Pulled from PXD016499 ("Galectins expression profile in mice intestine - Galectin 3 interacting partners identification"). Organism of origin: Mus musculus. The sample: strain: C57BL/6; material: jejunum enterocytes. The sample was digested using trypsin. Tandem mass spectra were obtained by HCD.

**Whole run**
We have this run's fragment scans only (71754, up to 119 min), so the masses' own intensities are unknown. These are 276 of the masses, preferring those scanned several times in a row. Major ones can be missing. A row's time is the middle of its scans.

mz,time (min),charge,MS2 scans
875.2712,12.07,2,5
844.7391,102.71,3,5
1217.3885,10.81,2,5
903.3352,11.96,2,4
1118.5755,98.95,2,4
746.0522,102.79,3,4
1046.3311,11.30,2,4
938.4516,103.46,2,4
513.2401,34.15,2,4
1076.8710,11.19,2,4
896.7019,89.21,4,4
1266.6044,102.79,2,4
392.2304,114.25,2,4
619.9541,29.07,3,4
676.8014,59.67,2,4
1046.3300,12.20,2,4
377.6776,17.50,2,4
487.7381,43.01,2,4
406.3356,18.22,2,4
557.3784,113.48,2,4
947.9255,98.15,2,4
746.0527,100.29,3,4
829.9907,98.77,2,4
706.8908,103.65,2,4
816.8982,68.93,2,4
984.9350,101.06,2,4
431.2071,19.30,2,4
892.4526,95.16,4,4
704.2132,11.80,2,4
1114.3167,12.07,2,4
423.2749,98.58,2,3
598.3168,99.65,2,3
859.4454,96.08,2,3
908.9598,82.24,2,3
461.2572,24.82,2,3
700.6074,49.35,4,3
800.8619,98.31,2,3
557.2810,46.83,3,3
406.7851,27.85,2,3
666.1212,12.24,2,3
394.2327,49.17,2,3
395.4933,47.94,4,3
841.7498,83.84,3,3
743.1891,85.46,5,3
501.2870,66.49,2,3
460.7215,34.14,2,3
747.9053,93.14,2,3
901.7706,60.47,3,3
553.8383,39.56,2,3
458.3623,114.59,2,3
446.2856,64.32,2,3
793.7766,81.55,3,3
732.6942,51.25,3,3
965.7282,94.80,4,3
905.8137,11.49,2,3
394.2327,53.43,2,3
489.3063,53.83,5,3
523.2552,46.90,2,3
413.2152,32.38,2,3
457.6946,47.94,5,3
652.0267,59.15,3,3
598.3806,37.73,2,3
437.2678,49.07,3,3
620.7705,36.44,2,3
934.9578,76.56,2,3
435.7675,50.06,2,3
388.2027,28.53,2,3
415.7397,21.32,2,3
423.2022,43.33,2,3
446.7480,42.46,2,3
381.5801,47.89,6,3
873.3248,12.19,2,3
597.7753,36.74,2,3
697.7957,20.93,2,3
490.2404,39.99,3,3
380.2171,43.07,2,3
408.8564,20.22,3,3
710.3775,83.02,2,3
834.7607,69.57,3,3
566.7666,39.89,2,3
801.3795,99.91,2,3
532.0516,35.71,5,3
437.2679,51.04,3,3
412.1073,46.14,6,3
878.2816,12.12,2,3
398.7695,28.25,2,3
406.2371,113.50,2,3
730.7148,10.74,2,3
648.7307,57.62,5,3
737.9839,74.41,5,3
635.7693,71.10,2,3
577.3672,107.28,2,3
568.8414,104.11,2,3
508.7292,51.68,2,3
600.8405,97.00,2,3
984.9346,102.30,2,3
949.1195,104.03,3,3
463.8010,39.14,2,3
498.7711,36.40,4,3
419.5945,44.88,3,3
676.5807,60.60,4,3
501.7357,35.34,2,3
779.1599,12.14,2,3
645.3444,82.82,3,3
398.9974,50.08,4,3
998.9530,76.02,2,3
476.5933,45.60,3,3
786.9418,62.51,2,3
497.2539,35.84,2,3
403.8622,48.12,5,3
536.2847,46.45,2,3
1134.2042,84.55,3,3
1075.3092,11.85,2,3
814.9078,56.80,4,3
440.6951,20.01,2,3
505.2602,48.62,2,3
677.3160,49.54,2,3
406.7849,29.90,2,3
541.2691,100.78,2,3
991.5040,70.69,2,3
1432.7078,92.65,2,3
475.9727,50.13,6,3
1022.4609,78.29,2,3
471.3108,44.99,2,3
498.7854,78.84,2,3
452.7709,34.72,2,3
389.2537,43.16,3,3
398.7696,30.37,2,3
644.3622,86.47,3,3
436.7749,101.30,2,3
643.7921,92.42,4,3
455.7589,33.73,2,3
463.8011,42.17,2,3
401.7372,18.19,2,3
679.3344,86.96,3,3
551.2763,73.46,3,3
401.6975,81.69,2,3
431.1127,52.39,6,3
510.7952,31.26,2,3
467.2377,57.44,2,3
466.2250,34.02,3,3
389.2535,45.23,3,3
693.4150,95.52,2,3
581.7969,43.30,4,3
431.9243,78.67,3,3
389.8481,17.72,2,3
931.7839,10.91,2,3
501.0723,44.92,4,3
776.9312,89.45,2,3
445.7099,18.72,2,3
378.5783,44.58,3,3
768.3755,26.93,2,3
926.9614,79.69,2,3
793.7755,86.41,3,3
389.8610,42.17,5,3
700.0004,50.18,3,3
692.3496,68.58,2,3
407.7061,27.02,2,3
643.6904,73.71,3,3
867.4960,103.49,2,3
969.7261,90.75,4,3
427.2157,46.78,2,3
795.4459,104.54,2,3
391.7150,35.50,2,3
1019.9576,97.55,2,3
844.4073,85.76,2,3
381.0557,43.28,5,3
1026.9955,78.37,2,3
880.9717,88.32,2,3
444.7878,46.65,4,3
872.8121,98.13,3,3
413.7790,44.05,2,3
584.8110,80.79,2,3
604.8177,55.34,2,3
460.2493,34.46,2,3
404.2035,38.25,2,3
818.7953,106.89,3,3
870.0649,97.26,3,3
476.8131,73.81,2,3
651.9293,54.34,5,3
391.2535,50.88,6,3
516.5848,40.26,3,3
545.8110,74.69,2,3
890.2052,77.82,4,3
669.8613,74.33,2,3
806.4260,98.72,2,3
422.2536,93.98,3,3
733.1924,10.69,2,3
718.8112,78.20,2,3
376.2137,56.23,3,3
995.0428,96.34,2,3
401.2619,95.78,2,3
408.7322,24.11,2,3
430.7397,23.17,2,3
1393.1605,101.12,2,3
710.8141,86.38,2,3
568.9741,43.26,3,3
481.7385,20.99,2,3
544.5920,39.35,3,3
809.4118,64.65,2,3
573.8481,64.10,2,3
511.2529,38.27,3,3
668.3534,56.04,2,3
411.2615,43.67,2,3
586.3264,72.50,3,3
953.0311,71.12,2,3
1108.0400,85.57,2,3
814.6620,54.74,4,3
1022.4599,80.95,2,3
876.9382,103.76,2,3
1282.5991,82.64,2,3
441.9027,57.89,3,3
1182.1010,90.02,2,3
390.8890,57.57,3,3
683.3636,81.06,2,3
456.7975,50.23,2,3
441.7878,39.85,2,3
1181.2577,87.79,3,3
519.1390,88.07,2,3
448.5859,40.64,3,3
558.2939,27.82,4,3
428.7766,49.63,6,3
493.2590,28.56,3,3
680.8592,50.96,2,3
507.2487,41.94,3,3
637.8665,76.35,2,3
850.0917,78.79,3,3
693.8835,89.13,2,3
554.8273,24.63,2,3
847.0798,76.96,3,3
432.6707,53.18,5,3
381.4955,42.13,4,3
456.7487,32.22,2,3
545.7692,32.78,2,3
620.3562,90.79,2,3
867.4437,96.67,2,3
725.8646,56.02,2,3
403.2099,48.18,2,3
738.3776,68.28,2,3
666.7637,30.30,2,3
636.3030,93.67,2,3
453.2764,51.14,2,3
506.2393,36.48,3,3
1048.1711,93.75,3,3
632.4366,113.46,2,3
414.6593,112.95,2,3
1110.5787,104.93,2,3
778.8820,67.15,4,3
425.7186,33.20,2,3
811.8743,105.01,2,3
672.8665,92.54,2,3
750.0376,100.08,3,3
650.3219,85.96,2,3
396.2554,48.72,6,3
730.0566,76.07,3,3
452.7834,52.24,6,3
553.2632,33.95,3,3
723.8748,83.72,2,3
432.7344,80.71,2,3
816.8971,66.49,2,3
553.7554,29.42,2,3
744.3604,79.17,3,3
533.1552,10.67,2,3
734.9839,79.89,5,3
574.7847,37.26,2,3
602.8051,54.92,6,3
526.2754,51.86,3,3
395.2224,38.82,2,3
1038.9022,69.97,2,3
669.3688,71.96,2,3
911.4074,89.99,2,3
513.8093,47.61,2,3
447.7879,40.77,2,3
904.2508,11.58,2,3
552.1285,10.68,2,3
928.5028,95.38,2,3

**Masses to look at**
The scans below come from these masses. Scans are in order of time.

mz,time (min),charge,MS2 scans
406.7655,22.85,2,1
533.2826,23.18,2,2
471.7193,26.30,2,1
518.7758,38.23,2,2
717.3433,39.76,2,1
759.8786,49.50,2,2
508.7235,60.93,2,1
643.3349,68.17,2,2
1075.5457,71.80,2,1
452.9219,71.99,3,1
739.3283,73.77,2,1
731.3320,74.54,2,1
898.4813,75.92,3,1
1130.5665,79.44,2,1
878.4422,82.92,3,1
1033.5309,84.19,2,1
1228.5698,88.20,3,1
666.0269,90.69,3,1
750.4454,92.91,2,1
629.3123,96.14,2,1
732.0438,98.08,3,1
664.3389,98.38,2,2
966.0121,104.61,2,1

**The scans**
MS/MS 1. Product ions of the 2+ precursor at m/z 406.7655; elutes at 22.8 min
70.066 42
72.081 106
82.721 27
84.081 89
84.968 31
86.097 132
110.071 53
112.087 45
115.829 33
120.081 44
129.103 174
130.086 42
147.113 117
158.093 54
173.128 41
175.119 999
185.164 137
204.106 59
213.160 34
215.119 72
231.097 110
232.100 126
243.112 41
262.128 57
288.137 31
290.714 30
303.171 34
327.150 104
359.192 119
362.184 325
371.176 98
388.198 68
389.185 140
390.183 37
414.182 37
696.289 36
Peak identities: -
Candidate: unassigned

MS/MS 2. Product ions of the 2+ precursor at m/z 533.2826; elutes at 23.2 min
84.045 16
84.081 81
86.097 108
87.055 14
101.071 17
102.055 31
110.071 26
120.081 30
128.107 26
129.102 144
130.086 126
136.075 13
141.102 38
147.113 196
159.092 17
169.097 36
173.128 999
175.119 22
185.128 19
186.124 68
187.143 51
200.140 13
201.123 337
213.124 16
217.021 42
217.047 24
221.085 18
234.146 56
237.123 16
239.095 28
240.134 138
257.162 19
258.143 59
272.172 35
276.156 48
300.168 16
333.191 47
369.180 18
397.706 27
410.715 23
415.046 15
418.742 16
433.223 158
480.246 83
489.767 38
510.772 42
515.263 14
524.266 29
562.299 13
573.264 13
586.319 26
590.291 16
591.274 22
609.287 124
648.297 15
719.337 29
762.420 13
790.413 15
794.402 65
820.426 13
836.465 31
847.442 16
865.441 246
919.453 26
Peak identities:
imm E-H2O 84.045
imm K-NH3 84.081
imm Q 101.071
imm E 102.055
imm F 120.081
y1-H2O 129.102
y1-NH3 130.086
y1 147.113
b2-H2O 240.134
b2 258.143
y2 276.156
a6 762.420
b6 790.413
b7 919.453
Candidate: KEKQEFEK [45%] or anything else [55%]

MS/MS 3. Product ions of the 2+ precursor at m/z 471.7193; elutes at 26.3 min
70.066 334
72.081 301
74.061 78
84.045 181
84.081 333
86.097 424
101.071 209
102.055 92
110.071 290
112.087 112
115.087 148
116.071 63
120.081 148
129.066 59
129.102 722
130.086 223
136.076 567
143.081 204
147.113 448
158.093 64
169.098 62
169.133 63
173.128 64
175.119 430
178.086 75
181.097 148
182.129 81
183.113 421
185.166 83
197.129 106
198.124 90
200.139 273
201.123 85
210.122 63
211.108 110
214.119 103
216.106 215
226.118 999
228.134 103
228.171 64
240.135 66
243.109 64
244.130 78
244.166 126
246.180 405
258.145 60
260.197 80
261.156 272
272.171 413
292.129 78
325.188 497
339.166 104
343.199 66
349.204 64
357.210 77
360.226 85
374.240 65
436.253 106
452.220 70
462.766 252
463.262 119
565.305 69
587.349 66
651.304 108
Peak identities:
imm P 70.066
imm E-H2O 84.045
imm Q 101.071
imm E 102.055
imm R-NH3 112.087
imm Y 136.076
y1-NH3 158.093
y1 175.119
y2 272.171
b2 292.129
y5 651.304
Candidate: YQYSEPR [85%] or anything else [15%]

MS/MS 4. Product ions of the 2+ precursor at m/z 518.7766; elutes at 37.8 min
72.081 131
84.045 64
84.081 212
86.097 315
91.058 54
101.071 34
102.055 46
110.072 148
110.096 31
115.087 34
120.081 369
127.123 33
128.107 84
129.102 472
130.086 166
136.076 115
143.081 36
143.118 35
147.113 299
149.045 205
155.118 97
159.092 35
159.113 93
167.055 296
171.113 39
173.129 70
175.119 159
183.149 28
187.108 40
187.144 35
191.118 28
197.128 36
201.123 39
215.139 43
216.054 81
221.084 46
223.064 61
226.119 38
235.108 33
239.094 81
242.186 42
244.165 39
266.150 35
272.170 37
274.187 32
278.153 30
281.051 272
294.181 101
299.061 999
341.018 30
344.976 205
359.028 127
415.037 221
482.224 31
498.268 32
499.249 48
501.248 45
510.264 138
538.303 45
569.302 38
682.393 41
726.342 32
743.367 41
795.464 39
Peak identities:
imm E-H2O 84.045
imm K-NH3 84.081
imm Q 101.071
imm E 102.055
imm F 120.081
a1 127.123
y1-H2O 129.102
y1-NH3 130.086
y1 147.113
b1 155.118
b2-NH3 266.150
y2 294.181
b4-NH3 482.224
b4 499.249
precursor-NH3 2+ 510.264
y4 538.303
b6-NH3 726.342
b6 743.367
Candidate: (+26)-KQSEPFFK [90%]

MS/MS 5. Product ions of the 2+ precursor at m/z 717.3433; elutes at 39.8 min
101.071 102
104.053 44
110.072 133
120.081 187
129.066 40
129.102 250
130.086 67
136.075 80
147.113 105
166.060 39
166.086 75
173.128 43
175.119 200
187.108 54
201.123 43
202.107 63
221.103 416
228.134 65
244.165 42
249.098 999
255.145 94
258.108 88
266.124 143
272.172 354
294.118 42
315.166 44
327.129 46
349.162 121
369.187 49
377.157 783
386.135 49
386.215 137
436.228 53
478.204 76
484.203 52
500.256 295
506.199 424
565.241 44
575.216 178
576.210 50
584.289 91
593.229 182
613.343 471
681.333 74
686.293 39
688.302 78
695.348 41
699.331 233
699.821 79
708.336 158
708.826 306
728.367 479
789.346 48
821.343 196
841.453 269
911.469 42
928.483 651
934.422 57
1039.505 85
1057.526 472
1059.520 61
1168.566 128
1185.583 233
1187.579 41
Peak identities:
imm Q 101.071
imm H 110.072
internal-SL-CO 173.128
y1 175.119
internal-SL 201.123
a2 221.103
internal-IN 228.134
b2 249.098
y2-NH3 255.145
internal-QE 258.108
internal-HQ 266.124
y2 272.172
a3 349.162
y3-NH3 369.187
b3 377.157
y3 386.215
a4 478.204
y4 500.256
b4 506.199
b5-H2O 575.216
b5-NH3 576.210
y10-H2O 2+ 584.289
b5 593.229
y5 613.343
b6-H2O 688.302
precursor-H2O 2+ 708.336
precursor-NH3 2+ 708.826
y6 728.367
b7 821.343
y7 841.453
y8 928.483
b8 934.422
y9 1057.526
y10-NH3 1168.566
y10 1185.583
Candidate: (pyro)-QHQESLDINNPR [99%]

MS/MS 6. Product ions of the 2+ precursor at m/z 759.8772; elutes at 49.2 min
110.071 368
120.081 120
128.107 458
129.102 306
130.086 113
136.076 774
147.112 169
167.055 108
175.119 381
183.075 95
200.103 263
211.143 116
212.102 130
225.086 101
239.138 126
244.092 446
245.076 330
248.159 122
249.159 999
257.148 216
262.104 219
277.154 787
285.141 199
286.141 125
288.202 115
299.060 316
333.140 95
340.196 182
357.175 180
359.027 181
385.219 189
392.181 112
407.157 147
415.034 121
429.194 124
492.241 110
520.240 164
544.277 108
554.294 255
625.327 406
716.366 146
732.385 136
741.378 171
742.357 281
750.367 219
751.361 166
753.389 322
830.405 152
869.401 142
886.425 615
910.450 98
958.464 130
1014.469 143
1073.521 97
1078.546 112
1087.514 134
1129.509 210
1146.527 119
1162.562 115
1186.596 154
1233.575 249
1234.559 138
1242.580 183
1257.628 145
Peak identities:
imm Y 136.076
y2-H2O 244.092
y2-NH3 245.076
a2 249.159
y2 262.104
b2 277.154
internal-LDG 286.141
y3 333.140
internal-PNK 340.196
internal-LDGA 357.175
internal-YLD 392.181
b10 2+ 544.277
internal-PNKDV 554.294
internal-PNKDVA 625.327
precursor-NH3 2+ 751.361
y8-NH3 869.401
y8 886.425
y10 1014.469
y11 1129.509
b11 1186.596
y12 1242.580
b12 1257.628
Candidate: IYLDGAPNKDVAQD [99%]

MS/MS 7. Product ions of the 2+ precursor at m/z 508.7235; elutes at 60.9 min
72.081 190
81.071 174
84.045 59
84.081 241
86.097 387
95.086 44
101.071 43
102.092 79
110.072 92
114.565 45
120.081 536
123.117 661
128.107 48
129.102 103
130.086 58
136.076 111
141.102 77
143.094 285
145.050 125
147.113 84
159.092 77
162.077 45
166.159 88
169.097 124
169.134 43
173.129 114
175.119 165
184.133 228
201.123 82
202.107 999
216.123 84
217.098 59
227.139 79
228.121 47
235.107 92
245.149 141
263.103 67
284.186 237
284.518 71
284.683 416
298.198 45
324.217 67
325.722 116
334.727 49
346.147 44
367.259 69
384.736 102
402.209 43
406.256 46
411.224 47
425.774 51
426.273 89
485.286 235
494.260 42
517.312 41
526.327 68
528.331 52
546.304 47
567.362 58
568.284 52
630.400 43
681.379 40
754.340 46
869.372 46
Peak identities:
imm E-H2O 84.045
imm K-NH3 84.081
imm F 120.081
y1-H2O 129.102
y1-NH3 130.086
y1 147.113
y2-NH3 201.123
a2 235.107
b2 263.103
y4 494.260
y6 754.340
y7 869.372
Candidate: FDMEEFAK [60%] or anything else [40%]

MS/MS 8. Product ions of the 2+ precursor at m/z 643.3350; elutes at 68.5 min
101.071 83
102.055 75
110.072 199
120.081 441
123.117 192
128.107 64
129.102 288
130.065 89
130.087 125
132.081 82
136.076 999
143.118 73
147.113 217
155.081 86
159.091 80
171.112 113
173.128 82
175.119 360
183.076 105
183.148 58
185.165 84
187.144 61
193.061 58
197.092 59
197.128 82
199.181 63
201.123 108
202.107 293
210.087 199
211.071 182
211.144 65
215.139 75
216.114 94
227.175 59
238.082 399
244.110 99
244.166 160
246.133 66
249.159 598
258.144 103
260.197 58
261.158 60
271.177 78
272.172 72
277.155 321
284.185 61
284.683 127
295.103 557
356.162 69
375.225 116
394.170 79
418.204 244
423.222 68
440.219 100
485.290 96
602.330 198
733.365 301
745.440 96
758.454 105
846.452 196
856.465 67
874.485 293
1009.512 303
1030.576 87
Peak identities:
imm Q 101.071
imm E 102.055
imm Y 136.076
y1 175.119
a2 249.159
b2 277.155
b3 440.219
y5 602.330
y6 733.365
y7 846.452
y8 1009.512
Candidate: YIYIMGIQER [99%]

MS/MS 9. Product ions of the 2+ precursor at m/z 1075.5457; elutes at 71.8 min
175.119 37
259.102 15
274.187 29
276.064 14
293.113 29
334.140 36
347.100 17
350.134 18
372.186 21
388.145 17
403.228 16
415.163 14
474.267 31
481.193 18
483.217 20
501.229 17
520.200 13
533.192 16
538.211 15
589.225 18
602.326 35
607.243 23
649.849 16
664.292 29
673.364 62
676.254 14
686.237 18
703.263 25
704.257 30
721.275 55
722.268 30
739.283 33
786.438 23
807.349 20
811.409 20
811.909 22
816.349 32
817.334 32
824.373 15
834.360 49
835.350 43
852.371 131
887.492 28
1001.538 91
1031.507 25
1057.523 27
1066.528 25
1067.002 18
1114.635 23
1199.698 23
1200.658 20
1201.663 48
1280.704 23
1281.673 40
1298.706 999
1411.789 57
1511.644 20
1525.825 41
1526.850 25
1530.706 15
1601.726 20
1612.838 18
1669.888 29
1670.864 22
Peak identities:
y1 175.119
internal-GSN 259.102
y2 274.187
internal-YE 293.113
b3-H2O 334.140
internal-YEG 350.134
internal-GSNI 372.186
internal-EGSN 388.145
y3 403.228
y4 474.267
b4 481.193
b5-H2O 520.200
b5 538.211
y5 602.326
b6-H2O 607.243
y12 2+ 649.849
y6 673.364
b7-H2O 721.275
b7-NH3 722.268
b7 739.283
y7 786.438
a8 824.373
b8-H2O 834.360
b8-NH3 835.350
b8 852.371
y8 887.492
y9 1001.538
precursor-H2O 2+ 1066.528
y10 1114.635
y11 1201.663
y12-H2O 1280.704
y12-NH3 1281.673
y12 1298.706
y13 1411.789
y14 1525.825
y16 1669.888
Candidate: STYEGSNIPSINTLAQAEVR [90%]

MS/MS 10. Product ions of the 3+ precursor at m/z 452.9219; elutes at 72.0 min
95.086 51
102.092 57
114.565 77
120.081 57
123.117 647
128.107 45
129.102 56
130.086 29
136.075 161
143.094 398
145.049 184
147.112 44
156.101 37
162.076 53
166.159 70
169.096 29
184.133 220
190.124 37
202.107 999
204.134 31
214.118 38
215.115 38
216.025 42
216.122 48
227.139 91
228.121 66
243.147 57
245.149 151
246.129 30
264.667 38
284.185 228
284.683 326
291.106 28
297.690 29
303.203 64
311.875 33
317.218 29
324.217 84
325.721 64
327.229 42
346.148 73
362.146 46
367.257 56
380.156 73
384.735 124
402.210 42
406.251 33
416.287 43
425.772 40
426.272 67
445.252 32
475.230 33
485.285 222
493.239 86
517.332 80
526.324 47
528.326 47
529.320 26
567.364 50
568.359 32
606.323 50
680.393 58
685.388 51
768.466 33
Peak identities:
y1-H2O 129.102
y1-NH3 130.086
imm Y 136.075
y1 147.112
b2-H2O 291.106
y3 303.203
b3-H2O 362.146
b3 380.156
y4 416.287
b4-H2O 475.230
b4 493.239
y5 517.332
b5 606.323
y6 680.393
Candidate: (ac)-EHALLAYTLGVK [35%] or anything else [65%]

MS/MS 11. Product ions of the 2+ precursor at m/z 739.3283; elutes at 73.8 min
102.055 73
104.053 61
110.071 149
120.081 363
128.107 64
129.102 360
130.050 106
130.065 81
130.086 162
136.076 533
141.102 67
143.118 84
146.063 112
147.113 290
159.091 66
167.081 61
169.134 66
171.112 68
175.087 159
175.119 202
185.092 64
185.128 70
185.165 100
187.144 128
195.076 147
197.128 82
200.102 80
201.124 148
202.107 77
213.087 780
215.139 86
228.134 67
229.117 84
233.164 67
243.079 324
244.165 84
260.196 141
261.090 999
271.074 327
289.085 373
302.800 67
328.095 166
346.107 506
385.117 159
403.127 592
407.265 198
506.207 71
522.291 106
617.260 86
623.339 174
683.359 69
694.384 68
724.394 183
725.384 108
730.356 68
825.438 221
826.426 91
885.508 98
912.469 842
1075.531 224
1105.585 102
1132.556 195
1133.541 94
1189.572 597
Peak identities:
imm M 104.053
imm F 120.081
y1-H2O 129.102
y1-NH3 130.086
imm Y 136.076
y1 147.113
y2 260.196
a2 261.090
b2-H2O 271.074
b2 289.085
b3-H2O 328.095
b3 346.107
b4-H2O 385.117
b4 403.127
y3 407.265
y4 522.291
y5 623.339
y6 724.394
y7 825.438
y8 912.469
y9 1075.531
y10 1132.556
y11 1189.572
Candidate: (+26)-DM(ox)GGYSTTTDFIK [85%] or anything else [15%]

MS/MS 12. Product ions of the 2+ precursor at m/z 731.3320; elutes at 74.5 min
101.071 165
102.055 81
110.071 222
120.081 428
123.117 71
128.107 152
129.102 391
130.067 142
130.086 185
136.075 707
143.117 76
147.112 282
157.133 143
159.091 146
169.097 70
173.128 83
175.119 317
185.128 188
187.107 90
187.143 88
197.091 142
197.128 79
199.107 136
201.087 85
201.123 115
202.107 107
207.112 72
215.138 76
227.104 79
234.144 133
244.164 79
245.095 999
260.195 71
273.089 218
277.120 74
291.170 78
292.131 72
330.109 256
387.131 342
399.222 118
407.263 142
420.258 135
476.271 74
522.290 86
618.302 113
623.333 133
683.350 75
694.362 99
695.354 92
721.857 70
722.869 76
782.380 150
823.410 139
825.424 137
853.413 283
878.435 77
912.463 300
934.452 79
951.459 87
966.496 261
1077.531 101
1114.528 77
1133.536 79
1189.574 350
Compared with scan 11, the neutral mass is about 15.99 Da lighter. Shared peaks include that scan's y1, y2, y3, y4, y5, y7, y8 and y11. Moved by the same mass: scan 11's b2 to 273.089, b3 to 330.109, b4 to 387.131.
Peak identities:
imm F 120.081
y1-H2O 129.102
y1-NH3 130.086
imm Y 136.075
y1 147.112
a2 245.095
y2 260.195
b2 273.089
b3 330.109
b4 387.131
y3 407.263
y4 522.290
y5 623.333
y7 825.424
y8 912.463
y10-H2O 1114.528
y11 1189.574
Candidate: (+26)-DMGGYSTTTDFIK [85%] or anything else [15%]

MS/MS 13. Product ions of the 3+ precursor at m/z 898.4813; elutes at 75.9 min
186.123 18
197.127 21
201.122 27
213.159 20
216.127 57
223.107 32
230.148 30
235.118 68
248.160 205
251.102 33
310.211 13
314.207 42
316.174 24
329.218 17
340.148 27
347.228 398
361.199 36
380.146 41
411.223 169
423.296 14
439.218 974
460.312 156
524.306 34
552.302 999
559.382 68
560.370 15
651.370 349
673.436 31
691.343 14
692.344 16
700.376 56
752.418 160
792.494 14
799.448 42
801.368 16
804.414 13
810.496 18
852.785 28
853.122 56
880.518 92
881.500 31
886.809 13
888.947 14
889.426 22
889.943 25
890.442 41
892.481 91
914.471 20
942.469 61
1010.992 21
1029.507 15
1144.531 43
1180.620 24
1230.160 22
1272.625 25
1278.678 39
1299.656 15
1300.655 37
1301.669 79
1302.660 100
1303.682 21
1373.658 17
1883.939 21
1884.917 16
Peak identities:
b2 235.118
b3-H2O 316.174
y2 361.199
b6 673.436
y5 700.376
b7-H2O 792.494
y6 799.448
b7 810.496
y22 3+ 852.785
y22 3+ iso1 853.122
precursor-H2O 3+ 892.481
y7 914.471
y16 2+ 942.469
y17 2+ 1010.992
y8 1029.507
y9 1144.531
y20 2+ 1180.620
y21 2+ 1230.160
y10 1272.625
y22 2+ 1278.678
y11 1373.658
y16 1883.939
Candidate: HPVLLLHPLGGWTKDDDVPLEWR [90%]

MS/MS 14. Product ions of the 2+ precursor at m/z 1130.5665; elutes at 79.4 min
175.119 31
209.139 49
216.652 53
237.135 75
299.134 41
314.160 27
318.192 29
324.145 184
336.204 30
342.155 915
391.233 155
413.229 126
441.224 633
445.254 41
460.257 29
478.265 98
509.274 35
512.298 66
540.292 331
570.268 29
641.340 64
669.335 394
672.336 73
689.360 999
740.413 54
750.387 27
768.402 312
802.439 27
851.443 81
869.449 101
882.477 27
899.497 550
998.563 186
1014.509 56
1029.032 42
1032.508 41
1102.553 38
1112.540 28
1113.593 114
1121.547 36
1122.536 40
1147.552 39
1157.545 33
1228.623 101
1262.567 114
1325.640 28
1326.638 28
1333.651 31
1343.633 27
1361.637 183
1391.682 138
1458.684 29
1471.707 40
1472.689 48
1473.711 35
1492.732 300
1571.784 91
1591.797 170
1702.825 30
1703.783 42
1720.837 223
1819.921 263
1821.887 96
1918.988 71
Peak identities:
internal-HV-CO 209.139
internal-HV 237.135
internal-PNS 299.134
a3 314.160
b3-H2O 324.145
internal-HVV 336.204
b3 342.155
y3 391.233
a4 413.229
b4 441.224
y4-H2O 460.257
y4 478.265
internal-PIPNS 509.274
a5 512.298
b5 540.292
a6 641.340
b6 669.335
y6-NH3 672.336
y6 689.360
a7 740.413
b7-H2O 750.387
b7 768.402
y7 802.439
b8-H2O 851.443
b8 869.449
y8-NH3 882.477
y8 899.497
y9 998.563
b9-H2O 1014.509
b9 1032.508
y10 1113.593
y11 1228.623
b11 1262.567
b12-H2O 1343.633
b12 1361.637
y12 1391.682
b13 1458.684
y13 1492.732
b14 1571.784
y14 1591.797
y15-H2O 1702.825
y15 1720.837
y16 1819.921
y17 1918.988
Candidate: GFHVVEVTYDDVPIPNSPFK [99%]

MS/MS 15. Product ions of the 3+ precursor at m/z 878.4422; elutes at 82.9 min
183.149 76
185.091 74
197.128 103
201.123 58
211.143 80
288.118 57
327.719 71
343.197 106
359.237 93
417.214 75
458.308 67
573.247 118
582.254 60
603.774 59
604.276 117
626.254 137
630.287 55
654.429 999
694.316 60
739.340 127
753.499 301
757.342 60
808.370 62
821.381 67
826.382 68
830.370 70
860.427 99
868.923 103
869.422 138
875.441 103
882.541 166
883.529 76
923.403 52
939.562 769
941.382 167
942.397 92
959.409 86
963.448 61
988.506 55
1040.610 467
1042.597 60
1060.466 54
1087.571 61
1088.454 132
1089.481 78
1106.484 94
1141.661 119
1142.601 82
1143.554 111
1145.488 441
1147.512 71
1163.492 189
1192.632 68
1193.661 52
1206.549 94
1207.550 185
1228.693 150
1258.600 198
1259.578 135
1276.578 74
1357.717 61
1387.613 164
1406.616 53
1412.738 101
Peak identities:
internal-VP 197.128
internal-LS 201.123
internal-TGE 288.118
y6 2+ 327.719
y3 359.237
y4 458.308
b10-H2O 2+ 573.247
b10 2+ 582.254
b5-H2O 626.254
y6 654.429
b12-H2O 2+ 694.316
b6-H2O 739.340
y7 753.499
b6 757.342
b7-H2O 826.382
y8 882.541
y9 939.562
b8 959.409
y10 1040.610
b9-H2O 1088.454
b9 1106.484
y11 1141.661
b10-H2O 1145.488
b10 1163.492
y12 1228.693
b11 1276.578
y13 1357.717
b12-H2O 1387.613
Candidate: (ac)-TFSHELSDFGLESTTGEVPVVAIR [85%] or anything else [15%]

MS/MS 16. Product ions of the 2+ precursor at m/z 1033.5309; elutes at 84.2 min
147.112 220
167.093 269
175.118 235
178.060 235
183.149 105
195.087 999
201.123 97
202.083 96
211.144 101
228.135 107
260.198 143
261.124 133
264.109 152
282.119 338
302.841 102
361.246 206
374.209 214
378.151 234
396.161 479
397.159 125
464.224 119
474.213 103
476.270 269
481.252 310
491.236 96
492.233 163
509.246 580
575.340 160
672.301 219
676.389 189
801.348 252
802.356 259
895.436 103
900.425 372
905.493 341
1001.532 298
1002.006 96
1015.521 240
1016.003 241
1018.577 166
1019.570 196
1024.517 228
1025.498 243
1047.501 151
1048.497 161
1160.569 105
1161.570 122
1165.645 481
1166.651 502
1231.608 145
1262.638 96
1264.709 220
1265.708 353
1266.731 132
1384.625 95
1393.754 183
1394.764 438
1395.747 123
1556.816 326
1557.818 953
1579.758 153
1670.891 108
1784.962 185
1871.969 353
Peak identities:
y1 147.112
a2 167.093
b2 195.087
internal-TV 201.123
internal-SN 202.083
internal-NI 228.135
y2 260.198
b3-H2O 264.109
b3 282.119
y3 361.246
b4-H2O 378.151
b4 396.161
y4 476.270
a5 481.252
b5-H2O 491.236
b5 509.246
y5 575.340
b6 672.301
y6 676.389
b7 801.348
b7 iso1 802.356
b8 900.425
y8 905.493
y9 1018.577
precursor-NH3 2+ 1024.517
b10 1160.569
b10 iso1 1161.570
y10 1165.645
y10 iso1 1166.651
y11 1264.709
y11 iso1 1265.708
y12 1393.754
y12 iso1 1394.764
y13 1556.816
y13 iso1 1557.818
Candidate: GHSNIYEVFLTQTVDTLK with an M+1 precursor [65%] or GHSNIYEVFLTQ(deam)TVDTLK [15%] or anything else [20%]

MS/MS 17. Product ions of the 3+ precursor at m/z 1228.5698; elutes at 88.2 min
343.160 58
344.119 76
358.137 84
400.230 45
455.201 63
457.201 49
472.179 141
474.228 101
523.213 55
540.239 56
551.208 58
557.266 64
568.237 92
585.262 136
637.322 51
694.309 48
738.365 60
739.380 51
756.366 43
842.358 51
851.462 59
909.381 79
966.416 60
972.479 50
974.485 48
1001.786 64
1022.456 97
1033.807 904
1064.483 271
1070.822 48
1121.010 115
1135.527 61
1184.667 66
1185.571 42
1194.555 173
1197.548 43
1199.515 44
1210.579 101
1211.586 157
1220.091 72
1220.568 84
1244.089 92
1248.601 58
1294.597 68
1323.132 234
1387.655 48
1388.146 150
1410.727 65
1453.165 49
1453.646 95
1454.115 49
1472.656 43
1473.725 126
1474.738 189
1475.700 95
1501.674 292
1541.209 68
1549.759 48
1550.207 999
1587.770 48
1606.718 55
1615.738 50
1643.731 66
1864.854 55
Peak identities:
b3 343.160
internal-NDGG 344.119
internal-DGGQ 358.137
y4 400.230
b5 457.201
a6 557.266
b6-NH3 568.237
b6 585.262
y14 2+ 842.358
y16 2+ 966.416
y18 2+ 1064.483
y19 2+ 1121.010
y20-H2O 2+ 1185.571
y20 2+ 1194.555
y21 2+ 1244.089
y22 2+ 1294.597
y23 2+ 1323.132
y24 2+ 1387.655
y24 2+ iso1 1388.146
y25 2+ 1453.165
y26 2+ 1501.674
y27-H2O 2+ 1541.209
y27 2+ 1550.207
Candidate: INDGGQPPMEGTVFLPVTFC(cam)QC(cam)VEGSC(cam)FRPAGR [90%]

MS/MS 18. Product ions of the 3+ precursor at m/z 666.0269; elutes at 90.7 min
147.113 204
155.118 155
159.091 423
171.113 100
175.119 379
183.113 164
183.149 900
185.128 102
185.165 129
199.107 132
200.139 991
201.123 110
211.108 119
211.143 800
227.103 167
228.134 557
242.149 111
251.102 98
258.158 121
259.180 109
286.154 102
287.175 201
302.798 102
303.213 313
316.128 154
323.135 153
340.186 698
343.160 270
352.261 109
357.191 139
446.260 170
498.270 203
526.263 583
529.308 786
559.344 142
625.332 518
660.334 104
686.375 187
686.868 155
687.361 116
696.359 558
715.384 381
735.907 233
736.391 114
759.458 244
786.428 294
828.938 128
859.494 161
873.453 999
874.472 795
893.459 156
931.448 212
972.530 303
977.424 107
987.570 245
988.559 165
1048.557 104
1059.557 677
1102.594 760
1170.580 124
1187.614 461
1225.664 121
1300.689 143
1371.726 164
Peak identities: -
Candidate: unassigned
Several fragments fit a peptide of similar m/z: NLDLDSIIAEVK (2+), giving y1 147.113, b2 228.134, b3 343.160, y4 446.260, y5 559.344, y7 759.458, y9 987.570, y10 1102.594

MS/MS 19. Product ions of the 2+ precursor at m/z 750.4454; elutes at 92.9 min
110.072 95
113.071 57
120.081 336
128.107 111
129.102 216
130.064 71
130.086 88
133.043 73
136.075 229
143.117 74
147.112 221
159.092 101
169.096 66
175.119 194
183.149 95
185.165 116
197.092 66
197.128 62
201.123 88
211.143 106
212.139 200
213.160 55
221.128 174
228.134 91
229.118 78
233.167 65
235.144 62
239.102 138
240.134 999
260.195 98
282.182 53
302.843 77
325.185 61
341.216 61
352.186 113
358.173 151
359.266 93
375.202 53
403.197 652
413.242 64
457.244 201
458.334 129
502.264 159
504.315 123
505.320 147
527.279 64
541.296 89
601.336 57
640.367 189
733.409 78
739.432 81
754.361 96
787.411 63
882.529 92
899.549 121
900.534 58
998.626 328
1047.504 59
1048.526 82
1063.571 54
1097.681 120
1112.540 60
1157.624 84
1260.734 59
Peak identities:
y1-H2O 129.102
y1-NH3 130.086
imm Y 136.075
y1 147.112
internal-IV-CO 185.165
a2 212.139
internal-IV 213.160
internal-VQ 228.134
b2 240.134
y2 260.195
y3 359.266
a3 375.202
b3 403.197
y4 458.334
b4 502.264
b5 601.336
y8-NH3 882.529
y8 899.549
y9 998.626
y10 1097.681
y11 1260.734
Candidate: (+26)-VNYVVQEAIVVIK [90%]

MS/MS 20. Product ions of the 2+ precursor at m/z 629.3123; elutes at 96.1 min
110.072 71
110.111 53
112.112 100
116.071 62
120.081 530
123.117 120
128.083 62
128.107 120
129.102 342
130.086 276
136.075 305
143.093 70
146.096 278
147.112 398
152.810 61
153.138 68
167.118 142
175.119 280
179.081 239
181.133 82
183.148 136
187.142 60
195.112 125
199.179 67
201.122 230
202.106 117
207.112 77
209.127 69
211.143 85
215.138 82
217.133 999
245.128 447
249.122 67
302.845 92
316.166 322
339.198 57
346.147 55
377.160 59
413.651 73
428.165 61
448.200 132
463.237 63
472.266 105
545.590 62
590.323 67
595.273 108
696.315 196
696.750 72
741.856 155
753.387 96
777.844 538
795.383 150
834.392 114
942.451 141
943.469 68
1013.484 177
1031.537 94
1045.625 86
Peak identities:
imm F 120.081
y1-H2O 129.102
y1-NH3 130.086
y1 147.112
internal-VT 201.122
a2 217.133
b2 245.128
internal-TF 249.122
b3 316.166
y3 377.160
y4 448.200
b4 463.237
y5 595.273
y6 696.315
y7 795.383
y8 942.451
y9 1013.484
Candidate: (+26)-AFAFVTFADDK [85%] or anything else [15%]

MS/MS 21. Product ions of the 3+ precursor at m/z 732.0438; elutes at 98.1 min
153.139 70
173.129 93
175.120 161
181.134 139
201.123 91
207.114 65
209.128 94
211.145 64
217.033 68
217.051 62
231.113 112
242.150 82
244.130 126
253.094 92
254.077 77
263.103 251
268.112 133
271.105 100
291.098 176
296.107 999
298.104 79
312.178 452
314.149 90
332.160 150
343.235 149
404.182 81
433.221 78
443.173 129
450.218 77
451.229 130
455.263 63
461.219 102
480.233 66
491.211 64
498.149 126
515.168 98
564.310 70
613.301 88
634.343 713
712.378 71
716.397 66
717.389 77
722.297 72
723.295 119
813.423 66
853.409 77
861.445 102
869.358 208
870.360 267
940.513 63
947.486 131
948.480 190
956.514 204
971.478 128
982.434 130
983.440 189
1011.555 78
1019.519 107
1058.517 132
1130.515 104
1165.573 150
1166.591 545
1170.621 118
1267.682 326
Peak identities:
y1 175.120
b2-H2O 253.094
b2-NH3 254.077
b2 271.105
y2 312.178
internal-PPLF 455.263
b4-NH3 498.149
b4 515.168
y5 613.301
y11 2+ 634.343
y6 712.378
y7 813.423
y18 2+ 1019.519
y10 1170.621
y11 1267.682
Candidate: (ac)-NNEDVSIIPPLFTVSVDHR [70%] or anything else [30%]

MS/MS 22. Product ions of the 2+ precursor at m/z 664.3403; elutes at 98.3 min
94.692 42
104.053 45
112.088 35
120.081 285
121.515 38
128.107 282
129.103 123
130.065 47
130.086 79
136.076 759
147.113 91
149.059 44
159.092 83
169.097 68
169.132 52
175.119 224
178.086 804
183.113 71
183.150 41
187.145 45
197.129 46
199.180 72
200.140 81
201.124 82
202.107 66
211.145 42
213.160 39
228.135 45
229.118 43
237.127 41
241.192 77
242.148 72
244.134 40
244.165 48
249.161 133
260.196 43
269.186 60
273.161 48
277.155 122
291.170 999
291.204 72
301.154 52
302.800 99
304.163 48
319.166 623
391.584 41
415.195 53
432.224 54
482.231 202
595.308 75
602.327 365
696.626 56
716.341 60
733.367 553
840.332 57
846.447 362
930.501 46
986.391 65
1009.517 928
Against scan 8, this peptide measures about 42.01 Da heavier. The peaks in common include that scan's y1, y5, y6, y7 and y8. Shifted by that mass: scan 8's b2 to 319.166, b3 to 482.231.
Peak identities:
imm M 104.053
imm R-NH3 112.088
imm Y 136.076
y1 175.119
a1 178.086
internal-IY-CO 249.161
internal-IY 277.155
a2 291.170
b2-H2O 301.154
y2 304.163
b2 319.166
y3-NH3 415.195
y3 432.224
b3 482.231
b4 595.308
y5 602.327
y6-NH3 716.341
y6 733.367
y7 846.447
y8 1009.517
Candidate: (ac)-YIYIMGIQER [85%] or anything else [15%]

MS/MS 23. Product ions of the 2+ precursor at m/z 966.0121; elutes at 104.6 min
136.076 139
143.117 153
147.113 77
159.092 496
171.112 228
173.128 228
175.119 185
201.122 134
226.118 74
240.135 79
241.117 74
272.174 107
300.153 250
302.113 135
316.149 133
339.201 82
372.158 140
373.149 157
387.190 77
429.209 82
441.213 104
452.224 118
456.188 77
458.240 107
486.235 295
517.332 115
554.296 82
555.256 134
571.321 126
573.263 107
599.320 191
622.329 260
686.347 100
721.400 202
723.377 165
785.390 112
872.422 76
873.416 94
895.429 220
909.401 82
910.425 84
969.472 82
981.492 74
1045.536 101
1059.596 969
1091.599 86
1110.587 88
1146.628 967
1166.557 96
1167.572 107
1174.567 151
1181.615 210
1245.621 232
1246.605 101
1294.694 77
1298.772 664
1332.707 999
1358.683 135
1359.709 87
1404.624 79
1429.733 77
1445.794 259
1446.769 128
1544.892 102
Peak identities:
imm Y 136.076
a2 143.117
imm W 159.092
b2 171.112
y1 175.119
internal-PQ 226.118
b3 300.153
internal-PQI 339.201
y3 452.224
a4 458.240
b4 486.235
a5 571.321
b5 599.320
y5 622.329
y6 721.400
b6 785.390
b7 872.422
b8 969.472
y9 1059.596
y10 1146.628
y11 1332.707
y12 1445.794
Candidate: GLEWLWSPQIVGLYNR [99%]

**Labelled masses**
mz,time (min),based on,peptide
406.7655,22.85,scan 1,unlabelled
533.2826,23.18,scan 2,KEKQEFEK (only a guess)
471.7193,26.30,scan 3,YQYSEPR
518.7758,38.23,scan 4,(+26)-KQSEPFFK
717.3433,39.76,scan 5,(pyro)-QHQESLDINNPR
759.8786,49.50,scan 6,IYLDGAPNKDVAQD
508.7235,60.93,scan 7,FDMEEFAK (uncertain)
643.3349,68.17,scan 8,YIYIMGIQER
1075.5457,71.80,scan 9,STYEGSNIPSINTLAQAEVR
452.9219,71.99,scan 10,(ac)-EHALLAYTLGVK (only a guess)
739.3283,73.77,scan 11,(+26)-DM(ox)GGYSTTTDFIK
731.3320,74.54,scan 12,(+26)-DMGGYSTTTDFIK
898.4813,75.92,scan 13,HPVLLLHPLGGWTKDDDVPLEWR
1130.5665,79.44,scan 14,GFHVVEVTYDDVPIPNSPFK
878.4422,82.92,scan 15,(ac)-TFSHELSDFGLESTTGEVPVVAIR
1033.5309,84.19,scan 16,GHSNIYEVFLTQTVDTLK with an M+1 precursor (uncertain)
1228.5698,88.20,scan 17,INDGGQPPMEGTVFLPVTFC(cam)QC(cam)VEGSC(cam)FRPAGR
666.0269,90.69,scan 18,unlabelled
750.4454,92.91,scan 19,(+26)-VNYVVQEAIVVIK
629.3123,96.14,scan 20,(+26)-AFAFVTFADDK
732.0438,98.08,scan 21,(ac)-NNEDVSIIPPLFTVSVDHR (uncertain)
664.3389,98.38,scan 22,(ac)-YIYIMGIQER
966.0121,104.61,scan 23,GLEWLWSPQIVGLYNR